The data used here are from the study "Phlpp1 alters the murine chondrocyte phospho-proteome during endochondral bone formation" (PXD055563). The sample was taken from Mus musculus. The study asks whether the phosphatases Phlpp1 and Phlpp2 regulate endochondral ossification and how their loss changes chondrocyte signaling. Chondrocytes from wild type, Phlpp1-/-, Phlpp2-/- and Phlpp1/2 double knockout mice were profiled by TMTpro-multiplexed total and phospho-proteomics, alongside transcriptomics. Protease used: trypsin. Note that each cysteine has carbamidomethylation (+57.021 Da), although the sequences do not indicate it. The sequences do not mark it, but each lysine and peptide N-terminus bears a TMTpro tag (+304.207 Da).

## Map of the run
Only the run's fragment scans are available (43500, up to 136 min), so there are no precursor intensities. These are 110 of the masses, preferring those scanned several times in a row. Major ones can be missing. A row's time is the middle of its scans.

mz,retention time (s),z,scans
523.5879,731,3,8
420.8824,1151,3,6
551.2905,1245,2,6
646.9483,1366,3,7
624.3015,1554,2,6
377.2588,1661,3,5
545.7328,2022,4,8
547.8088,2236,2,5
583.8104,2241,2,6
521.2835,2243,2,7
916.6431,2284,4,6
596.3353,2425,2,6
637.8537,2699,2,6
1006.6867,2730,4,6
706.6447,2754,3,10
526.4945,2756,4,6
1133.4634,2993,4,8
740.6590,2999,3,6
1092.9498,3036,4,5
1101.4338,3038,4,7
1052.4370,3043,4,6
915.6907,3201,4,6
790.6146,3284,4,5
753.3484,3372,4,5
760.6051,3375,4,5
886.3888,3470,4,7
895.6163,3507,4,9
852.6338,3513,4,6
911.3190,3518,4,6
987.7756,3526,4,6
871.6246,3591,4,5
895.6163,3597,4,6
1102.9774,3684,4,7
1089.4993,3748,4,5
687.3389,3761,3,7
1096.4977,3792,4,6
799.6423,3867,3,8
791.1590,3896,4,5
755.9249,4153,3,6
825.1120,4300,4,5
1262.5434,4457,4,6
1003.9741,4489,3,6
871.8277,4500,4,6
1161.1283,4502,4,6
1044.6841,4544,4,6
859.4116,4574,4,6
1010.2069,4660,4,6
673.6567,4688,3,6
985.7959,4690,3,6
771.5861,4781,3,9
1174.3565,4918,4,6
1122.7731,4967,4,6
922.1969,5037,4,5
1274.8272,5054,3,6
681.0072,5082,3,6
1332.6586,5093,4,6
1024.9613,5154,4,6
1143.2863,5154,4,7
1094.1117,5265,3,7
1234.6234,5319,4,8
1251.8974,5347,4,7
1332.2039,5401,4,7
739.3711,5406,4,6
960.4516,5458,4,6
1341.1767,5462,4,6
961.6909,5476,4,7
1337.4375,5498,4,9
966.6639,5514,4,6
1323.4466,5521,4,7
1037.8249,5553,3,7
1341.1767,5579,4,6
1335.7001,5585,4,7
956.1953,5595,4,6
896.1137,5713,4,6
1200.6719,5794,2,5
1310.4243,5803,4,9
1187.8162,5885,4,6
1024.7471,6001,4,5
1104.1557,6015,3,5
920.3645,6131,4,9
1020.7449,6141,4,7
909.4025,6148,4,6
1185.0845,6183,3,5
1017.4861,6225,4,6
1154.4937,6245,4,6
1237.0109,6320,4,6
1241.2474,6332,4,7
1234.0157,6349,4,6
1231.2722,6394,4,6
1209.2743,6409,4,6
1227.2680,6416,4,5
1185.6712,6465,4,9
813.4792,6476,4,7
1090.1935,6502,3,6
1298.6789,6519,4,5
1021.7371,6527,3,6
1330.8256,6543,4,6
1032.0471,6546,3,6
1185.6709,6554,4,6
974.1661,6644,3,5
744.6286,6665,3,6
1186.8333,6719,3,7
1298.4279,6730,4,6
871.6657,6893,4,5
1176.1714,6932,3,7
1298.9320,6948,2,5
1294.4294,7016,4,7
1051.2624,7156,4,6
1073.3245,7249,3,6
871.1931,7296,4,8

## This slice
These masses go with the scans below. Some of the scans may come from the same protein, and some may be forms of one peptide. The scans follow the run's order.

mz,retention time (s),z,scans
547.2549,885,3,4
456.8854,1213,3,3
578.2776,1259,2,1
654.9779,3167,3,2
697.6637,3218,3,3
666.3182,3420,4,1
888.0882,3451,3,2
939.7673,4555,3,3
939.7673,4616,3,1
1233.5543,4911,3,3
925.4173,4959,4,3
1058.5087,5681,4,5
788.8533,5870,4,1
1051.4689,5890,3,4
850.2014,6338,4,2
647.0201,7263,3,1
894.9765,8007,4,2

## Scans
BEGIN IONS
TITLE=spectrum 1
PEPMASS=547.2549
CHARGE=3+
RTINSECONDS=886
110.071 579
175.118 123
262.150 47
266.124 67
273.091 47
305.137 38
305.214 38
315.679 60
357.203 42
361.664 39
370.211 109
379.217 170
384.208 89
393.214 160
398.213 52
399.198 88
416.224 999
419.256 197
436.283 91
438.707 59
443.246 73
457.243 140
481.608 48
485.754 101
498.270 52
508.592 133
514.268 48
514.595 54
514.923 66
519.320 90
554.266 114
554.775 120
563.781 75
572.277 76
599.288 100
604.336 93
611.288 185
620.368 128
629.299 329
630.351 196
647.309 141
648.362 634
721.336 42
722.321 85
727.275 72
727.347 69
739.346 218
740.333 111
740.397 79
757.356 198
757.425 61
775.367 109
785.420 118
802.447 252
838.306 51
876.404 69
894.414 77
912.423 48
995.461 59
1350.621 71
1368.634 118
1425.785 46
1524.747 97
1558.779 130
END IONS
Fragment annotation: 175.118 is y1 +R | 262.150 is y2 +S | 416.224 is y4 +PG | 727.275 is y7 +GSS[Phospho] | 419.256 is b1 +N | 648.362 is b3 +QT | 785.420 is b4 +H | 393.214 is b4 2+ | 457.243 is b5 2+ +Q | 485.754 is b6 2+ +G | 398.213 is y4-H2O | 399.198 is y4-NH3 | 572.277 is y6-H3PO4 | 629.299 is y7-H3PO4 | 757.356 is y8-H3PO4 | 838.306 is y8-NH3 | 894.414 is y9-H3PO4 | 995.461 is y10-H3PO4 | 630.351 is b3-H2O | 384.208 is b4-H2O 2+ | 563.781 is b8-H3PO4 2+ | 519.320 is a2 | 620.368 is a3 | 757.425 is a4 | 514.595 is precursor-H3PO4 3+ | 266.124 is HQ internal | 110.071 is immonium H | 305.214 is intact tag
Suggested sequence: NQTHQGSS[Phospho]PGSR (0.95)
From: Chromatin assembly factor 1 subunit B (Chaf1b, Q9D0N7)

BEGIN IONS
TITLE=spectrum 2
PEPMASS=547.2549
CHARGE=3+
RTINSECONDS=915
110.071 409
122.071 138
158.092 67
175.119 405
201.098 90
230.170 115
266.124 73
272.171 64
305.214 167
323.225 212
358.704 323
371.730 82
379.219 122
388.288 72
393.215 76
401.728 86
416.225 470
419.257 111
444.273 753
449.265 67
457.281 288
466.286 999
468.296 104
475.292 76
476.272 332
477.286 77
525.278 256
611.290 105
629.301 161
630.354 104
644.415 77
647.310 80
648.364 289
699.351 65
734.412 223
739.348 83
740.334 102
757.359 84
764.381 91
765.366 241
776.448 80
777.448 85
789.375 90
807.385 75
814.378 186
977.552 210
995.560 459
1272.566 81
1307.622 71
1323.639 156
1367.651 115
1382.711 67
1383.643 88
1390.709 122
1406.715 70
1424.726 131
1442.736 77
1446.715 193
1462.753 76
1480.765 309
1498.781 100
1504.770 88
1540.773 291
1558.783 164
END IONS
The same precursor as scan 1 and at about the same time. Shared peaks include scan 1's b1, b3, b4 2+, y1 and y4.
Fragment annotation: 175.119 is y1 +R | 416.225 is y4 +PGS | 419.257 is b1 +N | 648.364 is b3 +QT | 393.215 is b4 2+ +H | 158.092 is y1-NH3 | 629.301 is y7-H3PO4 | 757.359 is y8-H3PO4 | 630.354 is b3-H2O | 1367.651 is b11-H3PO4 | 110.071 is immonium H | 305.214 is intact tag
Suggested sequence: NQTHQGSS[Phospho]PGSR (0.80); alternatively NQTHQGS[Phospho]SPGSR (0.15)
From: Chromatin assembly factor 1 subunit B (Chaf1b, Q9D0N7)

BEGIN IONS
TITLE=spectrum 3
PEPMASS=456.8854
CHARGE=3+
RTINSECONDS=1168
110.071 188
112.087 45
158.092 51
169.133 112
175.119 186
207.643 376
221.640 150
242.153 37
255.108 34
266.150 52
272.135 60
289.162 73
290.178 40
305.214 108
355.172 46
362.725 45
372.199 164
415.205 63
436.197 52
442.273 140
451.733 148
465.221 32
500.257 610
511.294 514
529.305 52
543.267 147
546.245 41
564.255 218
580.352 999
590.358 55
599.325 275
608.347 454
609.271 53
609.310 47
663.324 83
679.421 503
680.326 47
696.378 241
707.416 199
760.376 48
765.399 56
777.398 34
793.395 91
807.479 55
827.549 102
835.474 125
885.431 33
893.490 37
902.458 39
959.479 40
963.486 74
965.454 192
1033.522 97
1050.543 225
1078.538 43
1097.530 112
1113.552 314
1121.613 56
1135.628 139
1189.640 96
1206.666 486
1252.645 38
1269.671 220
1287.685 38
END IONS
Fragment annotation: 175.119 is y1 +R | 289.162 is y2 +N | 436.197 is y3 +M[Oxidation] | 564.255 is y4 +Q | 663.324 is y5 +V | 760.376 is y6 +P | 442.273 is b1 +H | 221.640 is b1 2+ | 609.271 is b2 +S[Phospho] | 158.092 is y1-NH3 | 272.135 is y2-NH3 | 372.199 is y3-CH4SO | 500.257 is y4-CH4SO | 546.245 is y4-H2O | 599.325 is y5-CH4SO | 696.378 is y6-CH4SO | 415.205 is y7-H3PO4 2+ | 511.294 is b2-H3PO4 | 608.347 is b3-H3PO4 | 707.416 is b4-H3PO4 | 835.474 is b5-H3PO4 | 110.071 is immonium H | 112.087 is immonium R-NH3 | 305.214 is intact tag
Suggested sequence: HS[Phospho]PVQM[Oxidation]NR (0.99)
From: F-BAR domain only protein 2 (Fcho2, Q3UQN2)

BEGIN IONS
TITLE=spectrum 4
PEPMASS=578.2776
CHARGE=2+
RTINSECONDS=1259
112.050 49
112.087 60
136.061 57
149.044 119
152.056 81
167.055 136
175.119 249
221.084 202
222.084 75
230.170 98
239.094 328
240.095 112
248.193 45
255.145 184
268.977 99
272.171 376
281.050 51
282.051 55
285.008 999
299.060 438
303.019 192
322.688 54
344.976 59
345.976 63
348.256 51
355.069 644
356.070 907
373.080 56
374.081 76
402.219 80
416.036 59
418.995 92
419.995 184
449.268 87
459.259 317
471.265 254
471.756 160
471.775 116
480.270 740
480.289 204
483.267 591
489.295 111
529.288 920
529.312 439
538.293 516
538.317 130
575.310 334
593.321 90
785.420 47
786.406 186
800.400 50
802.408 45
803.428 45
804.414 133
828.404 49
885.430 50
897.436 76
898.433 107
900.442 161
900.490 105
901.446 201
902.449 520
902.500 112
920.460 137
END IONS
Fragment annotation: 175.119 is y1 +R | 272.171 is y2 +P | 483.267 is y4 +PN | 449.268 is b2 +GS | 255.145 is y2-NH3 | 575.310 is b4-H3PO4 | 786.406 is b6-H3PO4 | 529.288 is precursor-H3PO4 2+ | 112.087 is immonium R-NH3
Suggested sequence: GSGS[Phospho]PNPR (0.98)
From: Methylenetetrahydrofolate reductase (NADPH) (Mthfr, Q9WU20)

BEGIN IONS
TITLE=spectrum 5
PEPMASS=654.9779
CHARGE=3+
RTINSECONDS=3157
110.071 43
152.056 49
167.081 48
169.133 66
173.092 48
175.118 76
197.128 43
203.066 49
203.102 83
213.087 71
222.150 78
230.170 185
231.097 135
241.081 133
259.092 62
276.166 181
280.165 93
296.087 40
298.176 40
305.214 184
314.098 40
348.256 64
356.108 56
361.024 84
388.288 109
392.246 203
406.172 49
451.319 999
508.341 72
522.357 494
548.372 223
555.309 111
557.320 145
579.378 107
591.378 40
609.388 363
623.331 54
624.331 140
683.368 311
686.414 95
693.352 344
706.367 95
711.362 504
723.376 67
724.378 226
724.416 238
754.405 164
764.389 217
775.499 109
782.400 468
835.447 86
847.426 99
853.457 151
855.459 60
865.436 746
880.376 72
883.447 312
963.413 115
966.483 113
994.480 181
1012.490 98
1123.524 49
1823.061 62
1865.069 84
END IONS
Fragment annotation: 451.319 is y1 +K | 522.357 is y2 +A | 609.388 is y3 +S | 724.416 is y4 +D | 853.457 is y5 +E | 392.246 is b1 +S | 555.309 is b2 +Y | 880.376 is b5 +S[Phospho]SA | 591.378 is y3-H2O | 835.447 is y5-H2O | 624.331 is b3-H3PO4 | 711.362 is b4-H3PO4 | 782.400 is b5-H3PO4 | 883.447 is b6-H3PO4 | 963.413 is b6-H2O | 1012.490 is b7-H3PO4 | 173.092 is AT internal | 203.066 is DS internal | 203.102 is TE-CO internal | 213.087 is TE-H2O internal | 231.097 is TE internal | 241.081 is EE-H2O internal | 259.092 is EE internal | 305.214 is intact tag
Suggested sequence: SYS[Phospho]SATEEDSAK (0.75); alternatively SYSS[Phospho]ATEEDSAK (0.25)
From: Protein SREK1IP1 (Srek1ip1, Q4V9W2)

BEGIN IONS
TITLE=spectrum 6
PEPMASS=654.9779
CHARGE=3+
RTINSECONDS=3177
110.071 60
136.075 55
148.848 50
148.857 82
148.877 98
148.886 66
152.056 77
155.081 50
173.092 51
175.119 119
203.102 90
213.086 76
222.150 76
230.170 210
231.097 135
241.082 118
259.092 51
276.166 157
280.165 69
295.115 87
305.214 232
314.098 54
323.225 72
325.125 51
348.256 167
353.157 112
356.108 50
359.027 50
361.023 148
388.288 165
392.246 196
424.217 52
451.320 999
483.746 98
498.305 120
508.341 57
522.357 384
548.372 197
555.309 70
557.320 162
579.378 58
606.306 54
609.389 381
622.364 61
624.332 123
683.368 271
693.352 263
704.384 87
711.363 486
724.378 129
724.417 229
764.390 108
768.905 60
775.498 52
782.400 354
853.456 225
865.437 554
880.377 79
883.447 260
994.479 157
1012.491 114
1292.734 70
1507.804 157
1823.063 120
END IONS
Fragment annotation: 451.320 is y1 +K | 522.357 is y2 +A | 609.389 is y3 +S | 724.417 is y4 +D | 853.456 is y5 +E | 392.246 is b1 +S | 555.309 is b2 +Y | 880.377 is b5 +S[Phospho]SA | 624.332 is b3-H3PO4 | 711.363 is b4-H3PO4 | 782.400 is b5-H3PO4 | 883.447 is b6-H3PO4 | 1012.491 is b7-H3PO4 | 155.081 is AT-H2O internal | 173.092 is AT internal | 203.102 is TE-CO internal | 213.086 is TE-H2O internal | 231.097 is TE internal | 241.082 is EE-H2O internal | 259.092 is EE internal | 136.075 is immonium Y | 305.214 is intact tag
Suggested sequence: SYS[Phospho]SATEEDSAK (0.75); alternatively SYSS[Phospho]ATEEDSAK (0.25)
From: Protein SREK1IP1 (Srek1ip1, Q4V9W2)

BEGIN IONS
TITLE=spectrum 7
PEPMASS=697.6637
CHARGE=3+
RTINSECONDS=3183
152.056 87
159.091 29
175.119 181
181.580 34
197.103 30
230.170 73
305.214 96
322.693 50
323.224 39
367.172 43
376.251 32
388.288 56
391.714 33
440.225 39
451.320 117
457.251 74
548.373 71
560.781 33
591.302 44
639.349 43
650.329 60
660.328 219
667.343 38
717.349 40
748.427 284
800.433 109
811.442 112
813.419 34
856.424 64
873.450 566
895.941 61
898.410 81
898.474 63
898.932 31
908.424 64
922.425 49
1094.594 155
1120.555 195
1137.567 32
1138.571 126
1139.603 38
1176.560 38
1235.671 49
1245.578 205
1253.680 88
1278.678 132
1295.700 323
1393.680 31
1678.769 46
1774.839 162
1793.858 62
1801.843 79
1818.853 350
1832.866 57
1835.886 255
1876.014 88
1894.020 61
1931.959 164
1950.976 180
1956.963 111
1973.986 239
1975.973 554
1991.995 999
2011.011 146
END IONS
Fragment annotation: 175.119 is y1 +R | 660.328 is y5 | 873.450 is y7 +GR | 1176.560 is y10 +TSD | 376.251 is b1 +A | 748.427 is b4 +RTD | 856.424 is y7-NH3 | 1245.578 is y11-H3PO4 | 1120.555 is b8-H3PO4 | 560.781 is b8-H3PO4 2+ | 667.343 is b10-H3PO4 2+ | 159.091 is immonium W | 305.214 is intact tag
Suggested sequence: ARTDS[Phospho]TSDGRPAWMR (0.80); alternatively ARTDST[Phospho]SDGRPAWMR (0.05); alternatively ARTDSTS[Phospho]DGRPAWMR (0.05)
From: Cytoplasmic dynein 1 heavy chain 1 (Dync1h1, Q9JHU4)

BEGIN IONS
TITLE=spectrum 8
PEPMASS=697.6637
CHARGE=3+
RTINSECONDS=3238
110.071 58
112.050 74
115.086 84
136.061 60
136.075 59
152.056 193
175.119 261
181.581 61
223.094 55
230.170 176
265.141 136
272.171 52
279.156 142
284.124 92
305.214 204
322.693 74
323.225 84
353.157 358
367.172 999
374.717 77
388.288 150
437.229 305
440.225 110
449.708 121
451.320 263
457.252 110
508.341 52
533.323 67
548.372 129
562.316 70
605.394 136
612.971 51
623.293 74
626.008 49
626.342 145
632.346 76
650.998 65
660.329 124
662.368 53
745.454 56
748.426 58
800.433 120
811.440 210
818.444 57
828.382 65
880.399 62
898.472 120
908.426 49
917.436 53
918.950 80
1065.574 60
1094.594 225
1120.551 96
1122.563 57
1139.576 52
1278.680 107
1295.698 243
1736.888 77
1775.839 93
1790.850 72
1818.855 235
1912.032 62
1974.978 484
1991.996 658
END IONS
Fragment annotation: 175.119 is y1 +R | 660.329 is y5 | 437.229 is y7 2+ +GR | 748.426 is b4 | 374.717 is b4 2+ | 623.293 is y11-H3PO4 2+ | 1120.551 is b8-H3PO4 | 305.214 is intact tag
Suggested sequence: ARTDS[Phospho]TSDGRPAWMR (0.50); alternatively ARTDSTS[Phospho]DGRPAWMR (0.25); alternatively ARTDST[Phospho]SDGRPAWMR (0.15)
From: Cytoplasmic dynein 1 heavy chain 1 (Dync1h1, Q9JHU4)

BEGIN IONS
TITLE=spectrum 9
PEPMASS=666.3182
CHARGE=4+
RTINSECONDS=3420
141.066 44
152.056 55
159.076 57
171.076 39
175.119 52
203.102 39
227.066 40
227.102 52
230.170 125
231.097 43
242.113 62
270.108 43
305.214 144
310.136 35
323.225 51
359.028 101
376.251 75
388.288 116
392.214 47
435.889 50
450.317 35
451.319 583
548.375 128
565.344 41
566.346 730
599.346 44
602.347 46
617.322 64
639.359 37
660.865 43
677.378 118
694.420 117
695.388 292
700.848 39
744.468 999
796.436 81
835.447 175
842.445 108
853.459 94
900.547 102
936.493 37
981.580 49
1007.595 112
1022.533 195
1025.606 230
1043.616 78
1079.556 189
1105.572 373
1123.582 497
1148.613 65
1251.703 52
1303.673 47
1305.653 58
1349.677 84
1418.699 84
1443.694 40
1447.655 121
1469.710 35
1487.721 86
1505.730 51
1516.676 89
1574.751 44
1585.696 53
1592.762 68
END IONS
Fragment annotation: 451.319 is y1 +K | 566.346 is y2 +D | 695.388 is y3 +E | 796.436 is y4 +T | 853.459 is y5 +G | 842.445 is b4 | 1447.655 is b9 | 677.378 is y3-H2O | 835.447 is y5-H2O | 936.493 is y6-H2O | 744.468 is b4-H3PO4 | 1022.533 is b6-H2O | 1123.582 is b7-H3PO4 | 1349.677 is b9-H3PO4 | 1516.676 is b10-H2O | 141.066 is TG-H2O internal | 159.076 is TG internal | 203.102 is TE-CO internal | 227.102 is PE internal | 231.097 is TE internal | 305.214 is intact tag
Suggested sequence: SRLT[Phospho]PTT[Phospho]PESSSTGTEDK (0.35); alternatively SRLT[Phospho]PT[Phospho]TPESSSTGTEDK (0.30); alternatively S[Phospho]RLTPTT[Phospho]PESSSTGTEDK (0.05); alternatively S[Phospho]RLTPT[Phospho]TPESSSTGTEDK (0.05)
From: Sequestosome-1 (Sqstm1, Q64337), if the peptide is right

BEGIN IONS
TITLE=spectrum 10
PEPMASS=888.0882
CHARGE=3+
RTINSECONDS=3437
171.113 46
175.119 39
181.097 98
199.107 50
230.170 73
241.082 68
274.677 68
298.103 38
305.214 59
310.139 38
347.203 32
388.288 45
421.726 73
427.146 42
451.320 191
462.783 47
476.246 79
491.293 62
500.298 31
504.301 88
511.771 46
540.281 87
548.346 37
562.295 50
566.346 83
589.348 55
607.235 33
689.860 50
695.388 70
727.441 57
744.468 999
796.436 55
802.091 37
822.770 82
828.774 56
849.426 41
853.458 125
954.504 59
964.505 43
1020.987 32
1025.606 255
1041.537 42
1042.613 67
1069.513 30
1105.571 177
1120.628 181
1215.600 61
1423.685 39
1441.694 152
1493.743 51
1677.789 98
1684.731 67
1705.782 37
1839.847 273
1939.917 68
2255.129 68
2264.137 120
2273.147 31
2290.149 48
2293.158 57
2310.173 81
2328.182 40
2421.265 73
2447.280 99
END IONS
Fragment annotation: 451.320 is y1 +K | 566.346 is y2 +D | 695.388 is y3 +E | 796.436 is y4 +T | 853.458 is y5 +G | 954.504 is y6 +T | 1041.537 is y7 +S | 1215.600 is y9 +SS | 1441.694 is y11 +PE | 548.346 is b2 +SR | 274.677 is b2 2+ | 421.726 is b4 2+ +LT[Phospho] | 1423.685 is y11-H2O | 744.468 is b4-H3PO4 | 511.771 is b6-H3PO4 2+ | 562.295 is b7-H3PO4 2+ | 305.214 is intact tag
Suggested sequence: SRLT[Phospho]PT[Phospho]TPESSSTGTEDK (0.80); alternatively SRLT[Phospho]PTT[Phospho]PESSSTGTEDK (0.15)
From: Sequestosome-1 (Sqstm1, Q64337)

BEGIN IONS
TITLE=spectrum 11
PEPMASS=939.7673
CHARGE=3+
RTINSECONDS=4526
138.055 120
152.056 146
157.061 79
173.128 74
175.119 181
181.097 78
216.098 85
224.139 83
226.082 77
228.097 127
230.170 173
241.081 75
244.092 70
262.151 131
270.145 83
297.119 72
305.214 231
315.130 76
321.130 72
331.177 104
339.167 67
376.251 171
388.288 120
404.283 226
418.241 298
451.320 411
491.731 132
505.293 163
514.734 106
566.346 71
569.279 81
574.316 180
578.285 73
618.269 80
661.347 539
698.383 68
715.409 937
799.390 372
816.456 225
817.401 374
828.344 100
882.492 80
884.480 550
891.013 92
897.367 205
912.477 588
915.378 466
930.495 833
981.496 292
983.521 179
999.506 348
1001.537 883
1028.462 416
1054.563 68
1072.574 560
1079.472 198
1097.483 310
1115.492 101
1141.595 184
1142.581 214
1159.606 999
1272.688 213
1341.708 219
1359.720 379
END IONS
Fragment annotation: 175.119 is y1 +R | 262.151 is y2 +S | 418.241 is y4 +GV | 715.409 is y7 +PTV | 816.456 is y8 +T | 930.495 is y9 +N | 1001.537 is y10 +A | 1072.574 is y11 +A | 1159.606 is y12 +S | 1272.688 is y13 +L | 1359.720 is y14 +S | 376.251 is b1 +A | 505.293 is b2 +E | 698.383 is y7-NH3 | 983.521 is y10-H2O | 1054.563 is y11-H2O | 1141.595 is y12-H2O | 1142.581 is y12-NH3 | 1341.708 is y14-H2O | 574.316 is b3-H3PO4 | 661.347 is b4-H3PO4 | 828.344 is b5-H3PO4 | 915.378 is b6-H3PO4 | 1028.462 is b7-H3PO4 | 1115.492 is b8-H3PO4 | 216.098 is NT internal | 305.214 is intact tag
Suggested sequence: AES[Phospho]SS[Phospho]SISSSASLSAANTPTVGVSR (0.50); alternatively AES[Phospho]SSS[Phospho]ISSSASLSAANTPTVGVSR (0.35); alternatively AESS[Phospho]S[Phospho]SISSSASLSAANTPTVGVSR (0.05)
From: F-BAR domain only protein 2 (Fcho2, Q3UQN2)

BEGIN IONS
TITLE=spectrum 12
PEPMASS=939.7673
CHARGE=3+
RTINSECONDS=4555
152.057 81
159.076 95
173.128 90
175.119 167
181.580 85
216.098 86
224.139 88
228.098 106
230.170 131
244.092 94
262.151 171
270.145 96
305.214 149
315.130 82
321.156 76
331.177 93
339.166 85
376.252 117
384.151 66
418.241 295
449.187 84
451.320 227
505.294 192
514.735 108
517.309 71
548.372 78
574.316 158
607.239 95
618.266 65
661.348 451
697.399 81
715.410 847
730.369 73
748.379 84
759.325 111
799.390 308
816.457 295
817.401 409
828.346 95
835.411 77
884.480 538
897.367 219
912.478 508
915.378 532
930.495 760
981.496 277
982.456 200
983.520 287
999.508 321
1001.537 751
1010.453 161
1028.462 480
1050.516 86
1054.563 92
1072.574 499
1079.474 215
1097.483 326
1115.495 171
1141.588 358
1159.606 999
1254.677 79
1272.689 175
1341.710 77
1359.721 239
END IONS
Fragment annotation: 175.119 is y1 +R | 262.151 is y2 +S | 418.241 is y4 +GV | 517.309 is y5 +V | 715.410 is y7 +PT | 816.457 is y8 +T | 930.495 is y9 +N | 1001.537 is y10 +A | 1072.574 is y11 +A | 1159.606 is y12 +S | 1272.689 is y13 +L | 1359.721 is y14 +S | 376.252 is b1 +A | 505.294 is b2 +E | 759.325 is b4 +S[Phospho]S | 697.399 is y7-H2O | 983.520 is y10-H2O | 1054.563 is y11-H2O | 1141.588 is y12-H2O | 1254.677 is y13-H2O | 1341.710 is y14-H2O | 574.316 is b3-H3PO4 | 661.348 is b4-H3PO4 | 748.379 is b5-H3PO4 | 828.346 is b5-H2O | 915.378 is b6-H3PO4 | 1028.462 is b7-H3PO4 | 1115.495 is b8-H3PO4 | 159.076 is SA internal | 216.098 is NT internal | 305.214 is intact tag
Suggested sequence: AES[Phospho]SSS[Phospho]ISSSASLSAANTPTVGVSR (0.70); alternatively AES[Phospho]SS[Phospho]SISSSASLSAANTPTVGVSR (0.10); alternatively AES[Phospho]SSSIS[Phospho]SSASLSAANTPTVGVSR (0.05); alternatively AESS[Phospho]SS[Phospho]ISSSASLSAANTPTVGVSR (0.05)
From: F-BAR domain only protein 2 (Fcho2, Q3UQN2)

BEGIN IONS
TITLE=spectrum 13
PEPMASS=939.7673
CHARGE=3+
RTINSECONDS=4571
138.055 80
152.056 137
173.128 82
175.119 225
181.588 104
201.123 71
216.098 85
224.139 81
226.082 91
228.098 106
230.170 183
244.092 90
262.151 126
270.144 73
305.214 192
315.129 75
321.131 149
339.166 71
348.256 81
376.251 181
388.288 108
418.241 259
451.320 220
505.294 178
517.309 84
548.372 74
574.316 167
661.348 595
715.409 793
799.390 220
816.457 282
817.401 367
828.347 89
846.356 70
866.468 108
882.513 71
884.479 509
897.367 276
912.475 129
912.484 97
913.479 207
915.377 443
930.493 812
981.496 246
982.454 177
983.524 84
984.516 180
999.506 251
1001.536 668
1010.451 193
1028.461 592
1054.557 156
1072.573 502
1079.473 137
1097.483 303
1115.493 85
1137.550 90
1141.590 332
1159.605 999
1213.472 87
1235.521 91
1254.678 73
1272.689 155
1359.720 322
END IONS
Fragment annotation: 175.119 is y1 +R | 262.151 is y2 +S | 418.241 is y4 +GV | 517.309 is y5 +V | 715.409 is y7 +PT | 816.457 is y8 +T | 930.493 is y9 +N | 1001.536 is y10 +A | 1072.573 is y11 +A | 1159.605 is y12 +S | 1272.689 is y13 +L | 1359.720 is y14 +S | 376.251 is b1 +A | 505.294 is b2 +E | 846.356 is b5 +S[Phospho]SS | 1213.472 is b8 +S[Phospho]IS | 912.484 is y9-H2O | 913.479 is y9-NH3 | 983.524 is y10-H2O | 984.516 is y10-NH3 | 1054.557 is y11-H2O | 1141.590 is y12-H2O | 1254.678 is y13-H2O | 574.316 is b3-H3PO4 | 661.348 is b4-H3PO4 | 828.347 is b5-H2O | 915.377 is b6-H3PO4 | 1028.461 is b7-H3PO4 | 1115.493 is b8-H3PO4 | 348.256 is a1 | 173.128 is IS-CO internal | 201.123 is IS internal | 216.098 is NT internal | 305.214 is intact tag
Suggested sequence: AES[Phospho]SSS[Phospho]ISSSASLSAANTPTVGVSR (0.80); alternatively AESS[Phospho]SS[Phospho]ISSSASLSAANTPTVGVSR (0.05); alternatively AES[Phospho]SS[Phospho]SISSSASLSAANTPTVGVSR (0.05)
From: F-BAR domain only protein 2 (Fcho2, Q3UQN2)

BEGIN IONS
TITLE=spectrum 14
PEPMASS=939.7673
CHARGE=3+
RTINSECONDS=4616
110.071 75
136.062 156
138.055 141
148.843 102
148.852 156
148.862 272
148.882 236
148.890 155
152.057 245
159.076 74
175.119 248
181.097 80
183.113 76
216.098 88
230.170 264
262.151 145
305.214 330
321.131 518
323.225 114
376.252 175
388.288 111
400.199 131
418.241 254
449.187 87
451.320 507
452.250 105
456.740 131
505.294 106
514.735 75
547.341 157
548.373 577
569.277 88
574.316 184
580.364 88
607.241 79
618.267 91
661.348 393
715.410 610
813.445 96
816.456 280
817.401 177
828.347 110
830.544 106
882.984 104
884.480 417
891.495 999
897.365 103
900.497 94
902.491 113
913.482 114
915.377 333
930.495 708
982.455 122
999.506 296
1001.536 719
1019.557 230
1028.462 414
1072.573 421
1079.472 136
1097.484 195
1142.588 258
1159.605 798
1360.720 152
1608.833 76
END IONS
Fragment annotation: 175.119 is y1 +R | 262.151 is y2 +S | 418.241 is y4 +GV | 715.410 is y7 +PTV | 816.456 is y8 +T | 930.495 is y9 +N | 1001.536 is y10 +A | 1072.573 is y11 +A | 1159.605 is y12 +S | 376.252 is b1 +A | 505.294 is b2 +E | 1142.588 is y12-NH3 | 574.316 is b3-H3PO4 | 661.348 is b4-H3PO4 | 828.347 is b5-H3PO4 | 915.377 is b6-H3PO4 | 1028.462 is b7-H3PO4 | 159.076 is SA internal | 216.098 is NT internal | 305.214 is intact tag
Suggested sequence: AES[Phospho]SS[Phospho]SISSSASLSAANTPTVGVSR (0.45); alternatively AES[Phospho]SSS[Phospho]ISSSASLSAANTPTVGVSR (0.40); alternatively AESS[Phospho]S[Phospho]SISSSASLSAANTPTVGVSR (0.10)
From: F-BAR domain only protein 2 (Fcho2, Q3UQN2)

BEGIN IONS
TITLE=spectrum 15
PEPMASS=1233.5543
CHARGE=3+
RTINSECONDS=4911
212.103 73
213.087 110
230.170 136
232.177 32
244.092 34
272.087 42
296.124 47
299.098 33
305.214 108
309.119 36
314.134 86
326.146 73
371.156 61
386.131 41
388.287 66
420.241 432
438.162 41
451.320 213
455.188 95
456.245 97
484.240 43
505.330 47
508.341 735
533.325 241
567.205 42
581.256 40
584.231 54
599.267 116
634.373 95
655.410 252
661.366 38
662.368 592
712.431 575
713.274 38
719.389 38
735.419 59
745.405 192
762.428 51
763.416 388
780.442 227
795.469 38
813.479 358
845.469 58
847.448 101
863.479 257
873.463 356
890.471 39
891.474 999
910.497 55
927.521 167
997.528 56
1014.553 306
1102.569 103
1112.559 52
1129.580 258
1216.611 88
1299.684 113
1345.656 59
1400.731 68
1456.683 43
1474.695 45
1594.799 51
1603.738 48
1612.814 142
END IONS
Fragment annotation: 451.320 is y1 +K | 508.341 is y2 +G | 655.410 is y3 +F | 712.431 is y4 +G | 813.479 is y5 +T | 927.521 is y6 +N | 1014.553 is y7 +S | 1129.580 is y8 +D | 1299.684 is y10 +GL | 1400.731 is y11 +T | 1612.814 is y13 +PD | 420.241 is b1 +D | 533.325 is b2 +L | 662.368 is b3 +E | 763.416 is b4 +T | 891.474 is b5 +Q | 1102.569 is b7 +PN | 1216.611 is b8 +N | 1345.656 is b9 +E | 1474.695 is b10 +E | 1603.738 is b11 +E | 795.469 is y5-H2O | 910.497 is y6-NH3 | 997.528 is y7-NH3 | 1112.559 is y8-NH3 | 1594.799 is y13-H2O | 745.405 is b4-H2O | 873.463 is b5-H2O | 1456.683 is b10-H2O | 505.330 is a2 | 634.373 is a3 | 735.419 is a4 | 863.479 is a5 | 212.103 is PN internal | 213.087 is PD internal | 244.092 is NE internal | 296.124 is PDT-H2O internal | 314.134 is PDT internal | 326.146 is PNN internal | 371.156 is PDTG internal | 455.188 is PNNE internal | 484.240 is PDTGL internal | 584.231 is PNNEE internal | 599.267 is PDTGLD internal | 713.274 is PNNEEE internal | 305.214 is intact tag
Suggested sequence: DLETQPNNEEENSDS[Phospho]PDTGLDSNTGFGK (0.80); alternatively DLETQPNNEEENS[Phospho]DSPDTGLDSNTGFGK (0.15)
From: RNA-binding region-containing protein 3 (Rnpc3, Q3UZ01)

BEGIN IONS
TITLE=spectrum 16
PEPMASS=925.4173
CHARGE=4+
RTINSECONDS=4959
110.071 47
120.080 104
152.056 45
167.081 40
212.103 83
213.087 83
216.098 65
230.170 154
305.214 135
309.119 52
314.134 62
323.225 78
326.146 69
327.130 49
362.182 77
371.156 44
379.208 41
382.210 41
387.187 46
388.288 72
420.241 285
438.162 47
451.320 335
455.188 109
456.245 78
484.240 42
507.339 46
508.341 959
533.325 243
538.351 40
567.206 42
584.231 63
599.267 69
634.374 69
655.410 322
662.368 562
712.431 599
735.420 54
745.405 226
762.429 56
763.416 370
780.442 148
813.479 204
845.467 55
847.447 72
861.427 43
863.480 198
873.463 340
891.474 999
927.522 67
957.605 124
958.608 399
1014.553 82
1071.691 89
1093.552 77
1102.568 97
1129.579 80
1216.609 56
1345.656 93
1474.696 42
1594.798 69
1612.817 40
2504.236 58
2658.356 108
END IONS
Fragment annotation: 451.320 is y1 +K | 508.341 is y2 +G | 655.410 is y3 +F | 712.431 is y4 +G | 813.479 is y5 +T | 927.522 is y6 +N | 1014.553 is y7 +S | 1129.579 is y8 +D | 1612.817 is y13 | 420.241 is b1 +D | 533.325 is b2 +L | 662.368 is b3 +E | 763.416 is b4 +T | 891.474 is b5 +Q | 1102.568 is b7 +PN | 1216.609 is b8 +N | 1345.656 is b9 +E | 1474.696 is b10 +E | 1594.798 is y13-H2O | 745.405 is b4-H2O | 873.463 is b5-H2O | 634.374 is a3 | 735.420 is a4 | 863.480 is a5 | 212.103 is PN internal | 213.087 is PD internal | 216.098 is NT internal | 314.134 is PDT internal | 326.146 is PNN internal | 371.156 is PDTG internal | 387.187 is DTGL internal | 455.188 is PNNE internal | 484.240 is PDTGL internal | 584.231 is PNNEE internal | 599.267 is PDTGLD internal | 120.080 is immonium F | 305.214 is intact tag
Suggested sequence: DLETQPNNEEENSDS[Phospho]PDTGLDSNTGFGK (0.70); alternatively DLETQPNNEEENS[Phospho]DSPDTGLDSNTGFGK (0.20); alternatively DLETQPNNEEENSDSPDT[Phospho]GLDSNTGFGK (0.05)
From: RNA-binding region-containing protein 3 (Rnpc3, Q3UZ01)

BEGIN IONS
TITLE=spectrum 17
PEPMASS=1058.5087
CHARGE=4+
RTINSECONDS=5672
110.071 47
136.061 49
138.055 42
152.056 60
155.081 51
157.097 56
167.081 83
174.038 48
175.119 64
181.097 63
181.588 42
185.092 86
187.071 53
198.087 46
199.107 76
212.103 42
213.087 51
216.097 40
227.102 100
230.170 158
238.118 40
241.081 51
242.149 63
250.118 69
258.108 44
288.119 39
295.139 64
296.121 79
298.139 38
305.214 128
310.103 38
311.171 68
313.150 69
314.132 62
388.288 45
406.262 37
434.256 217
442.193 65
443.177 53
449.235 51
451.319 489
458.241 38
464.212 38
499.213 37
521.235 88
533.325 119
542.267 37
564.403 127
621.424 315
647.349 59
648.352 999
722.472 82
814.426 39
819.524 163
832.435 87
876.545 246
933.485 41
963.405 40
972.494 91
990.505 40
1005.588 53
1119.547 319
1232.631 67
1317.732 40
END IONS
Fragment annotation: 451.319 is y1 +K | 564.403 is y2 +L | 621.424 is y3 +G | 722.472 is y4 +T | 819.524 is y5 +P | 876.545 is y6 +G | 1005.588 is y7 +E | 1317.732 is y10 +PSQ | 434.256 is b1 +E | 533.325 is b2 +V | 648.352 is b3 +D | 832.435 is b5 +PS | 933.485 is b6 +T | 990.505 is b7 +G | 1119.547 is b8 +E | 1232.631 is b9 +L | 814.426 is b5-H2O | 972.494 is b7-H2O | 406.262 is a1 | 155.081 is GP internal | 157.097 is PS-CO internal | 167.081 is PS-H2O internal | 181.097 is PT-H2O internal | 185.092 is PS internal | 187.071 is GE internal | 198.087 is SQ-H2O internal | 199.107 is PT internal | 213.087 is DP internal | 216.097 is SQ internal | 227.102 is PE internal | 242.149 is LQ internal | 258.108 is QE internal | 288.119 is TGE internal | 295.139 is PSQ-H2O internal | 296.121 is PES-H2O internal | 313.150 is PSQ internal | 314.132 is PES internal | 442.193 is PSQE internal | 443.177 is PESE internal | 499.213 is PSQEG internal | 305.214 is intact tag
Suggested sequence: EVDPSTGELQS[Phospho]LQM[Oxidation]PESEGPSSLDPSQEGPTGLK (0.30); alternatively EVDPSTGELQSLQM[Oxidation]PES[Phospho]EGPSSLDPSQEGPTGLK (0.20); alternatively EVDPSTGELQSLQM[Oxidation]PESEGPSS[Phospho]LDPSQEGPTGLK (0.20); alternatively EVDPSTGELQSLQM[Oxidation]PESEGPS[Phospho]SLDPSQEGPTGLK (0.20)
From: Sequestosome-1 (Sqstm1, Q64337)

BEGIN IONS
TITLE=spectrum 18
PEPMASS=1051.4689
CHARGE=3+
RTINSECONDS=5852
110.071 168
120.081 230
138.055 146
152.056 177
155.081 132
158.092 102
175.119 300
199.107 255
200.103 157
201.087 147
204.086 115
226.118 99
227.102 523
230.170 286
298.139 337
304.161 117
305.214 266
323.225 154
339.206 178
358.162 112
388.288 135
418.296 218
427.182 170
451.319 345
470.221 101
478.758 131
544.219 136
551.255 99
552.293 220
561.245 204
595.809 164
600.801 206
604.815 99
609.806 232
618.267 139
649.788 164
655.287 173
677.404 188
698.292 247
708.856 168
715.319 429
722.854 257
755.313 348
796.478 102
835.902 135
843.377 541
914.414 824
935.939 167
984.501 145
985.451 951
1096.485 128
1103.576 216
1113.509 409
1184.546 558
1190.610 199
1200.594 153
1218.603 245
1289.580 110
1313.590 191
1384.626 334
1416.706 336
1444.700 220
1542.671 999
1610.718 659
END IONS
Fragment annotation: 175.119 is y1 +R | 304.161 is y2 +E | 561.245 is y4 +PC | 618.267 is y5 +G | 715.319 is y6 +P | 358.162 is y6 2+ | 843.377 is y8 +AG | 914.414 is y9 +A | 985.451 is y10 +A | 1113.509 is y11 +Q | 1184.546 is y12 +A | 1313.590 is y13 +E | 1384.626 is y14 +A | 1610.718 is y16 +PE | 1542.671 is b9 | 158.092 is y1-NH3 | 544.219 is y4-NH3 | 698.292 is y6-NH3 | 755.313 is y7-NH3 | 1096.485 is y11-NH3 | 677.404 is b3-H3PO4 | 339.206 is b3-H3PO4 2+ | 984.501 is b5-H3PO4 | 1218.603 is b7-H3PO4 | 609.806 is b7-H3PO4 2+ | 649.788 is b7-H2O 2+ | 1444.700 is b9-H3PO4 | 722.854 is b9-H3PO4 2+ | 835.902 is b11-H3PO4 2+ | 935.939 is b13-H3PO4 2+ | 155.081 is GP internal | 199.107 is PE-CO internal | 200.103 is AQ internal | 201.087 is EA internal | 226.118 is AGP internal | 227.102 is PE internal | 298.139 is PEA internal | 427.182 is EPEA internal | 120.081 is immonium F | 305.214 is intact tag
Suggested sequence: RFS[Phospho]FCFSPEPEAEAQAAAGPGPCER (0.95)
From: Sequestosome-1 (Sqstm1, Q64337)

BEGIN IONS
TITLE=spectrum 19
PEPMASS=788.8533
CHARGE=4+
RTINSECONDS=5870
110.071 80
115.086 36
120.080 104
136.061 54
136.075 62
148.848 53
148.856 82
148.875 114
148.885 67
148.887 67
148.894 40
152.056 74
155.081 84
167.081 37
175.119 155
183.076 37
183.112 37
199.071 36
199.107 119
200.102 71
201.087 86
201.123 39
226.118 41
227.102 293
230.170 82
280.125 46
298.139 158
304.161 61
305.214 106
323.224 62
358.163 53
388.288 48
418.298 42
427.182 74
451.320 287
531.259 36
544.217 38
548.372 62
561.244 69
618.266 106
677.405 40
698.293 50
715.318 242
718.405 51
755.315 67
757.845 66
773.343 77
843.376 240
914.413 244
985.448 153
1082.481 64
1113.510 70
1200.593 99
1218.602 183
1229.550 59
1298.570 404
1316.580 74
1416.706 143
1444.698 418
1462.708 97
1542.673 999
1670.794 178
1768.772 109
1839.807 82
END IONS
Same neutral mass as scan 18, at another charge and at about the same time. Recurring here: scan 18's y4, y5, y6, y6 2+, y8, y9, y10 and y11.
Fragment annotation: 175.119 is y1 +R | 304.161 is y2 +E | 561.244 is y4 +PC | 618.266 is y5 +G | 715.318 is y6 +P | 358.163 is y6 2+ | 843.376 is y8 +AG | 914.413 is y9 +A | 985.448 is y10 +A | 1113.510 is y11 +Q | 1082.481 is b5 | 1229.550 is b6 +F | 1316.580 is b7 +S | 1542.673 is b9 +PE | 1768.772 is b11 +PE | 1839.807 is b12 +A | 544.217 is y4-NH3 | 698.293 is y6-NH3 | 755.315 is y7-NH3 | 677.405 is b3-H3PO4 | 1218.602 is b7-H3PO4 | 1298.570 is b7-H2O | 1444.698 is b9-H3PO4 | 1670.794 is b11-H3PO4 | 155.081 is GP internal | 183.076 is EA-H2O internal | 199.107 is PE-CO internal | 200.102 is AQ internal | 201.087 is EA internal | 226.118 is AGP internal | 227.102 is PE internal | 298.139 is PEA internal | 427.182 is EPEA internal | 120.080 is immonium F | 305.214 is intact tag
Suggested sequence: RFS[Phospho]FCFSPEPEAEAQAAAGPGPCER (0.98)
From: Sequestosome-1 (Sqstm1, Q64337)

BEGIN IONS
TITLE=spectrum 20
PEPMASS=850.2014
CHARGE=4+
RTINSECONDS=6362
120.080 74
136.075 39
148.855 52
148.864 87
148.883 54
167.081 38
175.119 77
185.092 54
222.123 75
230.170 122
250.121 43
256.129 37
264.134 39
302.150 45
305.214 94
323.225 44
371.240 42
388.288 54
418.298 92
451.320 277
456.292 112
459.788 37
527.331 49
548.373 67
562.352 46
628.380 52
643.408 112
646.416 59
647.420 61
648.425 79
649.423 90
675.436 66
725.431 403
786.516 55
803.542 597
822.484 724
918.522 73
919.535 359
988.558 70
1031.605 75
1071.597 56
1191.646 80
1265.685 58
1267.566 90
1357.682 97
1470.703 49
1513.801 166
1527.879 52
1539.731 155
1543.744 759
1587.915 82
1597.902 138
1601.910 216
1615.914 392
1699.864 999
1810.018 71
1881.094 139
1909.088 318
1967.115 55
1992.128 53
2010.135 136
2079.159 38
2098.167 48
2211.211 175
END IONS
Fragment annotation: 175.119 is y1 +R | 456.292 is y4 +PLA | 527.331 is y5 +A | 628.380 is y6 +T | 725.431 is y7 +P | 822.484 is y8 +P | 919.535 is y9 +P | 418.298 is b1 +L | 562.352 is b3 +SG | 675.436 is b4 +I | 918.522 is b6 +NE | 1031.605 is b7 +I | 1615.914 is b12 | 1810.018 is b14 +PP | 1909.088 is b15 +V | 2010.135 is b16 +T | 2211.211 is b18 +SN | 988.558 is y10-H3PO4 | 1191.646 is y23-H3PO4 2+ | 1597.902 is b12-H2O | 1992.128 is b16-H2O | 2079.159 is b17-H2O | 1587.915 is a12 | 1881.094 is a15 | 167.081 is SP-H2O internal | 185.092 is SP internal | 120.080 is immonium F | 305.214 is intact tag
Suggested sequence: LSGINEIPRPFSPPVTSNTS[Phospho]PPPTAPLAR (0.95)
From: F-BAR domain only protein 2 (Fcho2, Q3UQN2)

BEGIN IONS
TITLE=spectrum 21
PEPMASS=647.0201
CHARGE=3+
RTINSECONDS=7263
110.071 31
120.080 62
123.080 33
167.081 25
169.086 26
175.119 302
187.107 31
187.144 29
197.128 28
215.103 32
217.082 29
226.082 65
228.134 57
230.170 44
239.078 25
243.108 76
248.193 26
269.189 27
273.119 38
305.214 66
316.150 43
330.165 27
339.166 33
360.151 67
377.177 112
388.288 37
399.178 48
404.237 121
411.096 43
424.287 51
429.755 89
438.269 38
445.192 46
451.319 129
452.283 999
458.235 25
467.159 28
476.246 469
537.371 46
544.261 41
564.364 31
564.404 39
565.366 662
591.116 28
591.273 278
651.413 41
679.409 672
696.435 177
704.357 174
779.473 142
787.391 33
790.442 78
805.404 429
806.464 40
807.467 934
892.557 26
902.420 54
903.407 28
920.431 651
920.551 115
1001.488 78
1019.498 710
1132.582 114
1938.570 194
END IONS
Fragment annotation: 175.119 is y1 +R | 377.177 is y3 +SD | 476.246 is y4 +V | 591.273 is y5 +D | 704.357 is y6 +L | 805.404 is y7 +T | 920.431 is y8 +D | 1019.498 is y9 +V | 1132.582 is y10 +I | 452.283 is b1 +F | 565.366 is b2 +I | 679.409 is b3 +N | 807.467 is b4 +Q | 920.551 is b5 +I | 273.119 is y2-NH3 | 360.151 is y3-NH3 | 458.235 is y4-H2O | 787.391 is y7-H2O | 902.420 is y8-H2O | 903.407 is y8-NH3 | 1001.488 is y9-H2O | 790.442 is b4-NH3 | 424.287 is a1 | 537.371 is a2 | 651.413 is a3 | 779.473 is a4 | 892.557 is a5 | 187.107 is VS internal | 215.103 is VD internal | 217.082 is DT internal | 228.134 is IN internal | 243.108 is NQ internal | 316.150 is VDT internal | 330.165 is DTL internal | 445.192 is DTLD internal | 120.080 is immonium F | 305.214 is intact tag
Suggested sequence: FINQIVDTLDVSDR (0.99)
From: Matrilin-1 (Matn1, P51942)

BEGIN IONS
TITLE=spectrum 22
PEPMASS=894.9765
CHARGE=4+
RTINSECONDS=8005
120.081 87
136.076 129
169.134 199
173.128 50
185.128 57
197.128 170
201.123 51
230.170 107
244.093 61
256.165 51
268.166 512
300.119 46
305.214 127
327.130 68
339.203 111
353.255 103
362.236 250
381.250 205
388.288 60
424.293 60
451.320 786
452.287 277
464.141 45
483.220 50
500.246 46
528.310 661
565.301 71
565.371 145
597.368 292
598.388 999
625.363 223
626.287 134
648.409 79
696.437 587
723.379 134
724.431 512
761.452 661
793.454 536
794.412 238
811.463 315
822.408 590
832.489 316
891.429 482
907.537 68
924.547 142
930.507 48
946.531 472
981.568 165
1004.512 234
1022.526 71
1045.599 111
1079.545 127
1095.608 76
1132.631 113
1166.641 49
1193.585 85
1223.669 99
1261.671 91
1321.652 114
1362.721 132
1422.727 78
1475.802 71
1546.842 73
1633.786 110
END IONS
Fragment annotation: 451.320 is y1 +K | 598.388 is y2 +F | 761.452 is y3 +Y | 832.489 is y4 +A | 946.531 is y5 +N | 1045.599 is y6 +V | 1132.631 is y7 +S | 1261.671 is y8 +E | 1362.721 is y9 +T | 1475.802 is y10 +L | 1546.842 is y11 +A | 362.236 is b1 +G | 626.287 is b3 +PS[Phospho] | 822.408 is b5 +PV | 1022.526 is b7 +SL | 1079.545 is b8 +G | 1193.585 is b9 +N | 1321.652 is b10 +Q | 528.310 is b3-H3PO4 | 625.363 is b4-H3PO4 | 724.431 is b5-H3PO4 | 811.463 is b6-H3PO4 | 891.429 is b6-H2O | 924.547 is b7-H3PO4 | 1004.512 is b7-H2O | 981.568 is b8-H3PO4 | 1095.608 is b9-H3PO4 | 1223.669 is b10-H3PO4 | 1633.786 is b13-NH3 | 794.412 is a5 | 169.134 is PV-CO internal | 173.128 is SL-CO internal | 185.128 is AI internal | 197.128 is PV internal | 201.123 is SL internal | 244.093 is QD internal | 256.165 is AIA internal | 268.166 is PVA internal | 381.250 is LPVA internal | 452.287 is PVAIA internal | 565.371 is PVAIAL internal | 120.081 is immonium F | 136.076 is immonium Y | 305.214 is intact tag
Suggested sequence: GPS[Phospho]PVSLGNQDTLPVAIALTESVNAYFK (0.99)
From: F-BAR domain only protein 2 (Fcho2, Q3UQN2)

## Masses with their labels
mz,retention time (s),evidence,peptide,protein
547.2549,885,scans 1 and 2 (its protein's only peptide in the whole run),NQTHQGSS[Phospho]PGSR,Chaf1b (rests on one peptide)
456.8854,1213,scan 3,HS[Phospho]PVQM[Oxidation]NR,Fcho2
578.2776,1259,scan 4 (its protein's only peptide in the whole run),GSGS[Phospho]PNPR,Mthfr (rests on one peptide)
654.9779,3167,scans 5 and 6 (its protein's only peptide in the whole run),SYS[Phospho]SATEEDSAK (site uncertain),Srek1ip1 (rests on one peptide)
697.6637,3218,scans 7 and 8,ARTDS[Phospho]TSDGRPAWMR (site uncertain),Dync1h1
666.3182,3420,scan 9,SRLT[Phospho]PTT[Phospho]PESSSTGTEDK (only a guess),"Sqstm1, if the peptide is right"
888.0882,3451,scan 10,SRLT[Phospho]PT[Phospho]TPESSSTGTEDK (site uncertain),Sqstm1
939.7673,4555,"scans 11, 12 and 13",AES[Phospho]SSS[Phospho]ISSSASLSAANTPTVGVSR (site uncertain),Fcho2
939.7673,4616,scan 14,AES[Phospho]SS[Phospho]SISSSASLSAANTPTVGVSR (site uncertain),Fcho2
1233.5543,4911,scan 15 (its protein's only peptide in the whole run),DLETQPNNEEENSDS[Phospho]PDTGLDSNTGFGK (site uncertain),Rnpc3 (rests on one peptide)
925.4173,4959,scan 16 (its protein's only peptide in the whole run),DLETQPNNEEENSDS[Phospho]PDTGLDSNTGFGK (site uncertain),Rnpc3 (rests on one peptide)
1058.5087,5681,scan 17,EVDPSTGELQS[Phospho]LQM[Oxidation]PESEGPSSLDPSQEGPTGLK (site uncertain),Sqstm1
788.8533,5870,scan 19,RFS[Phospho]FCFSPEPEAEAQAAAGPGPCER,Sqstm1
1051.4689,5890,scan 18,RFS[Phospho]FCFSPEPEAEAQAAAGPGPCER,Sqstm1
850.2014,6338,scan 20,LSGINEIPRPFSPPVTSNTS[Phospho]PPPTAPLAR,Fcho2
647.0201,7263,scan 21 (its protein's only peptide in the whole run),FINQIVDTLDVSDR,Matn1 (rests on one peptide)
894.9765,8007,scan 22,GPS[Phospho]PVSLGNQDTLPVAIALTESVNAYFK,Fcho2

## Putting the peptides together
- Scans 3, 11, 12, 13, 14, 20 and 22: 4 peptides of F-BAR domain only protein 2 (Fcho2, Q3UQN2). These scans cover residues 393-400 and 476-557 of its 809 residues.
- Scans 10, 17, 18 and 19: 3 peptides of Sequestosome-1 (Sqstm1, Q64337). These scans cover residues 22-46, 266-283 and 347-380 of its 442 residues. Scan 9 may belong here too.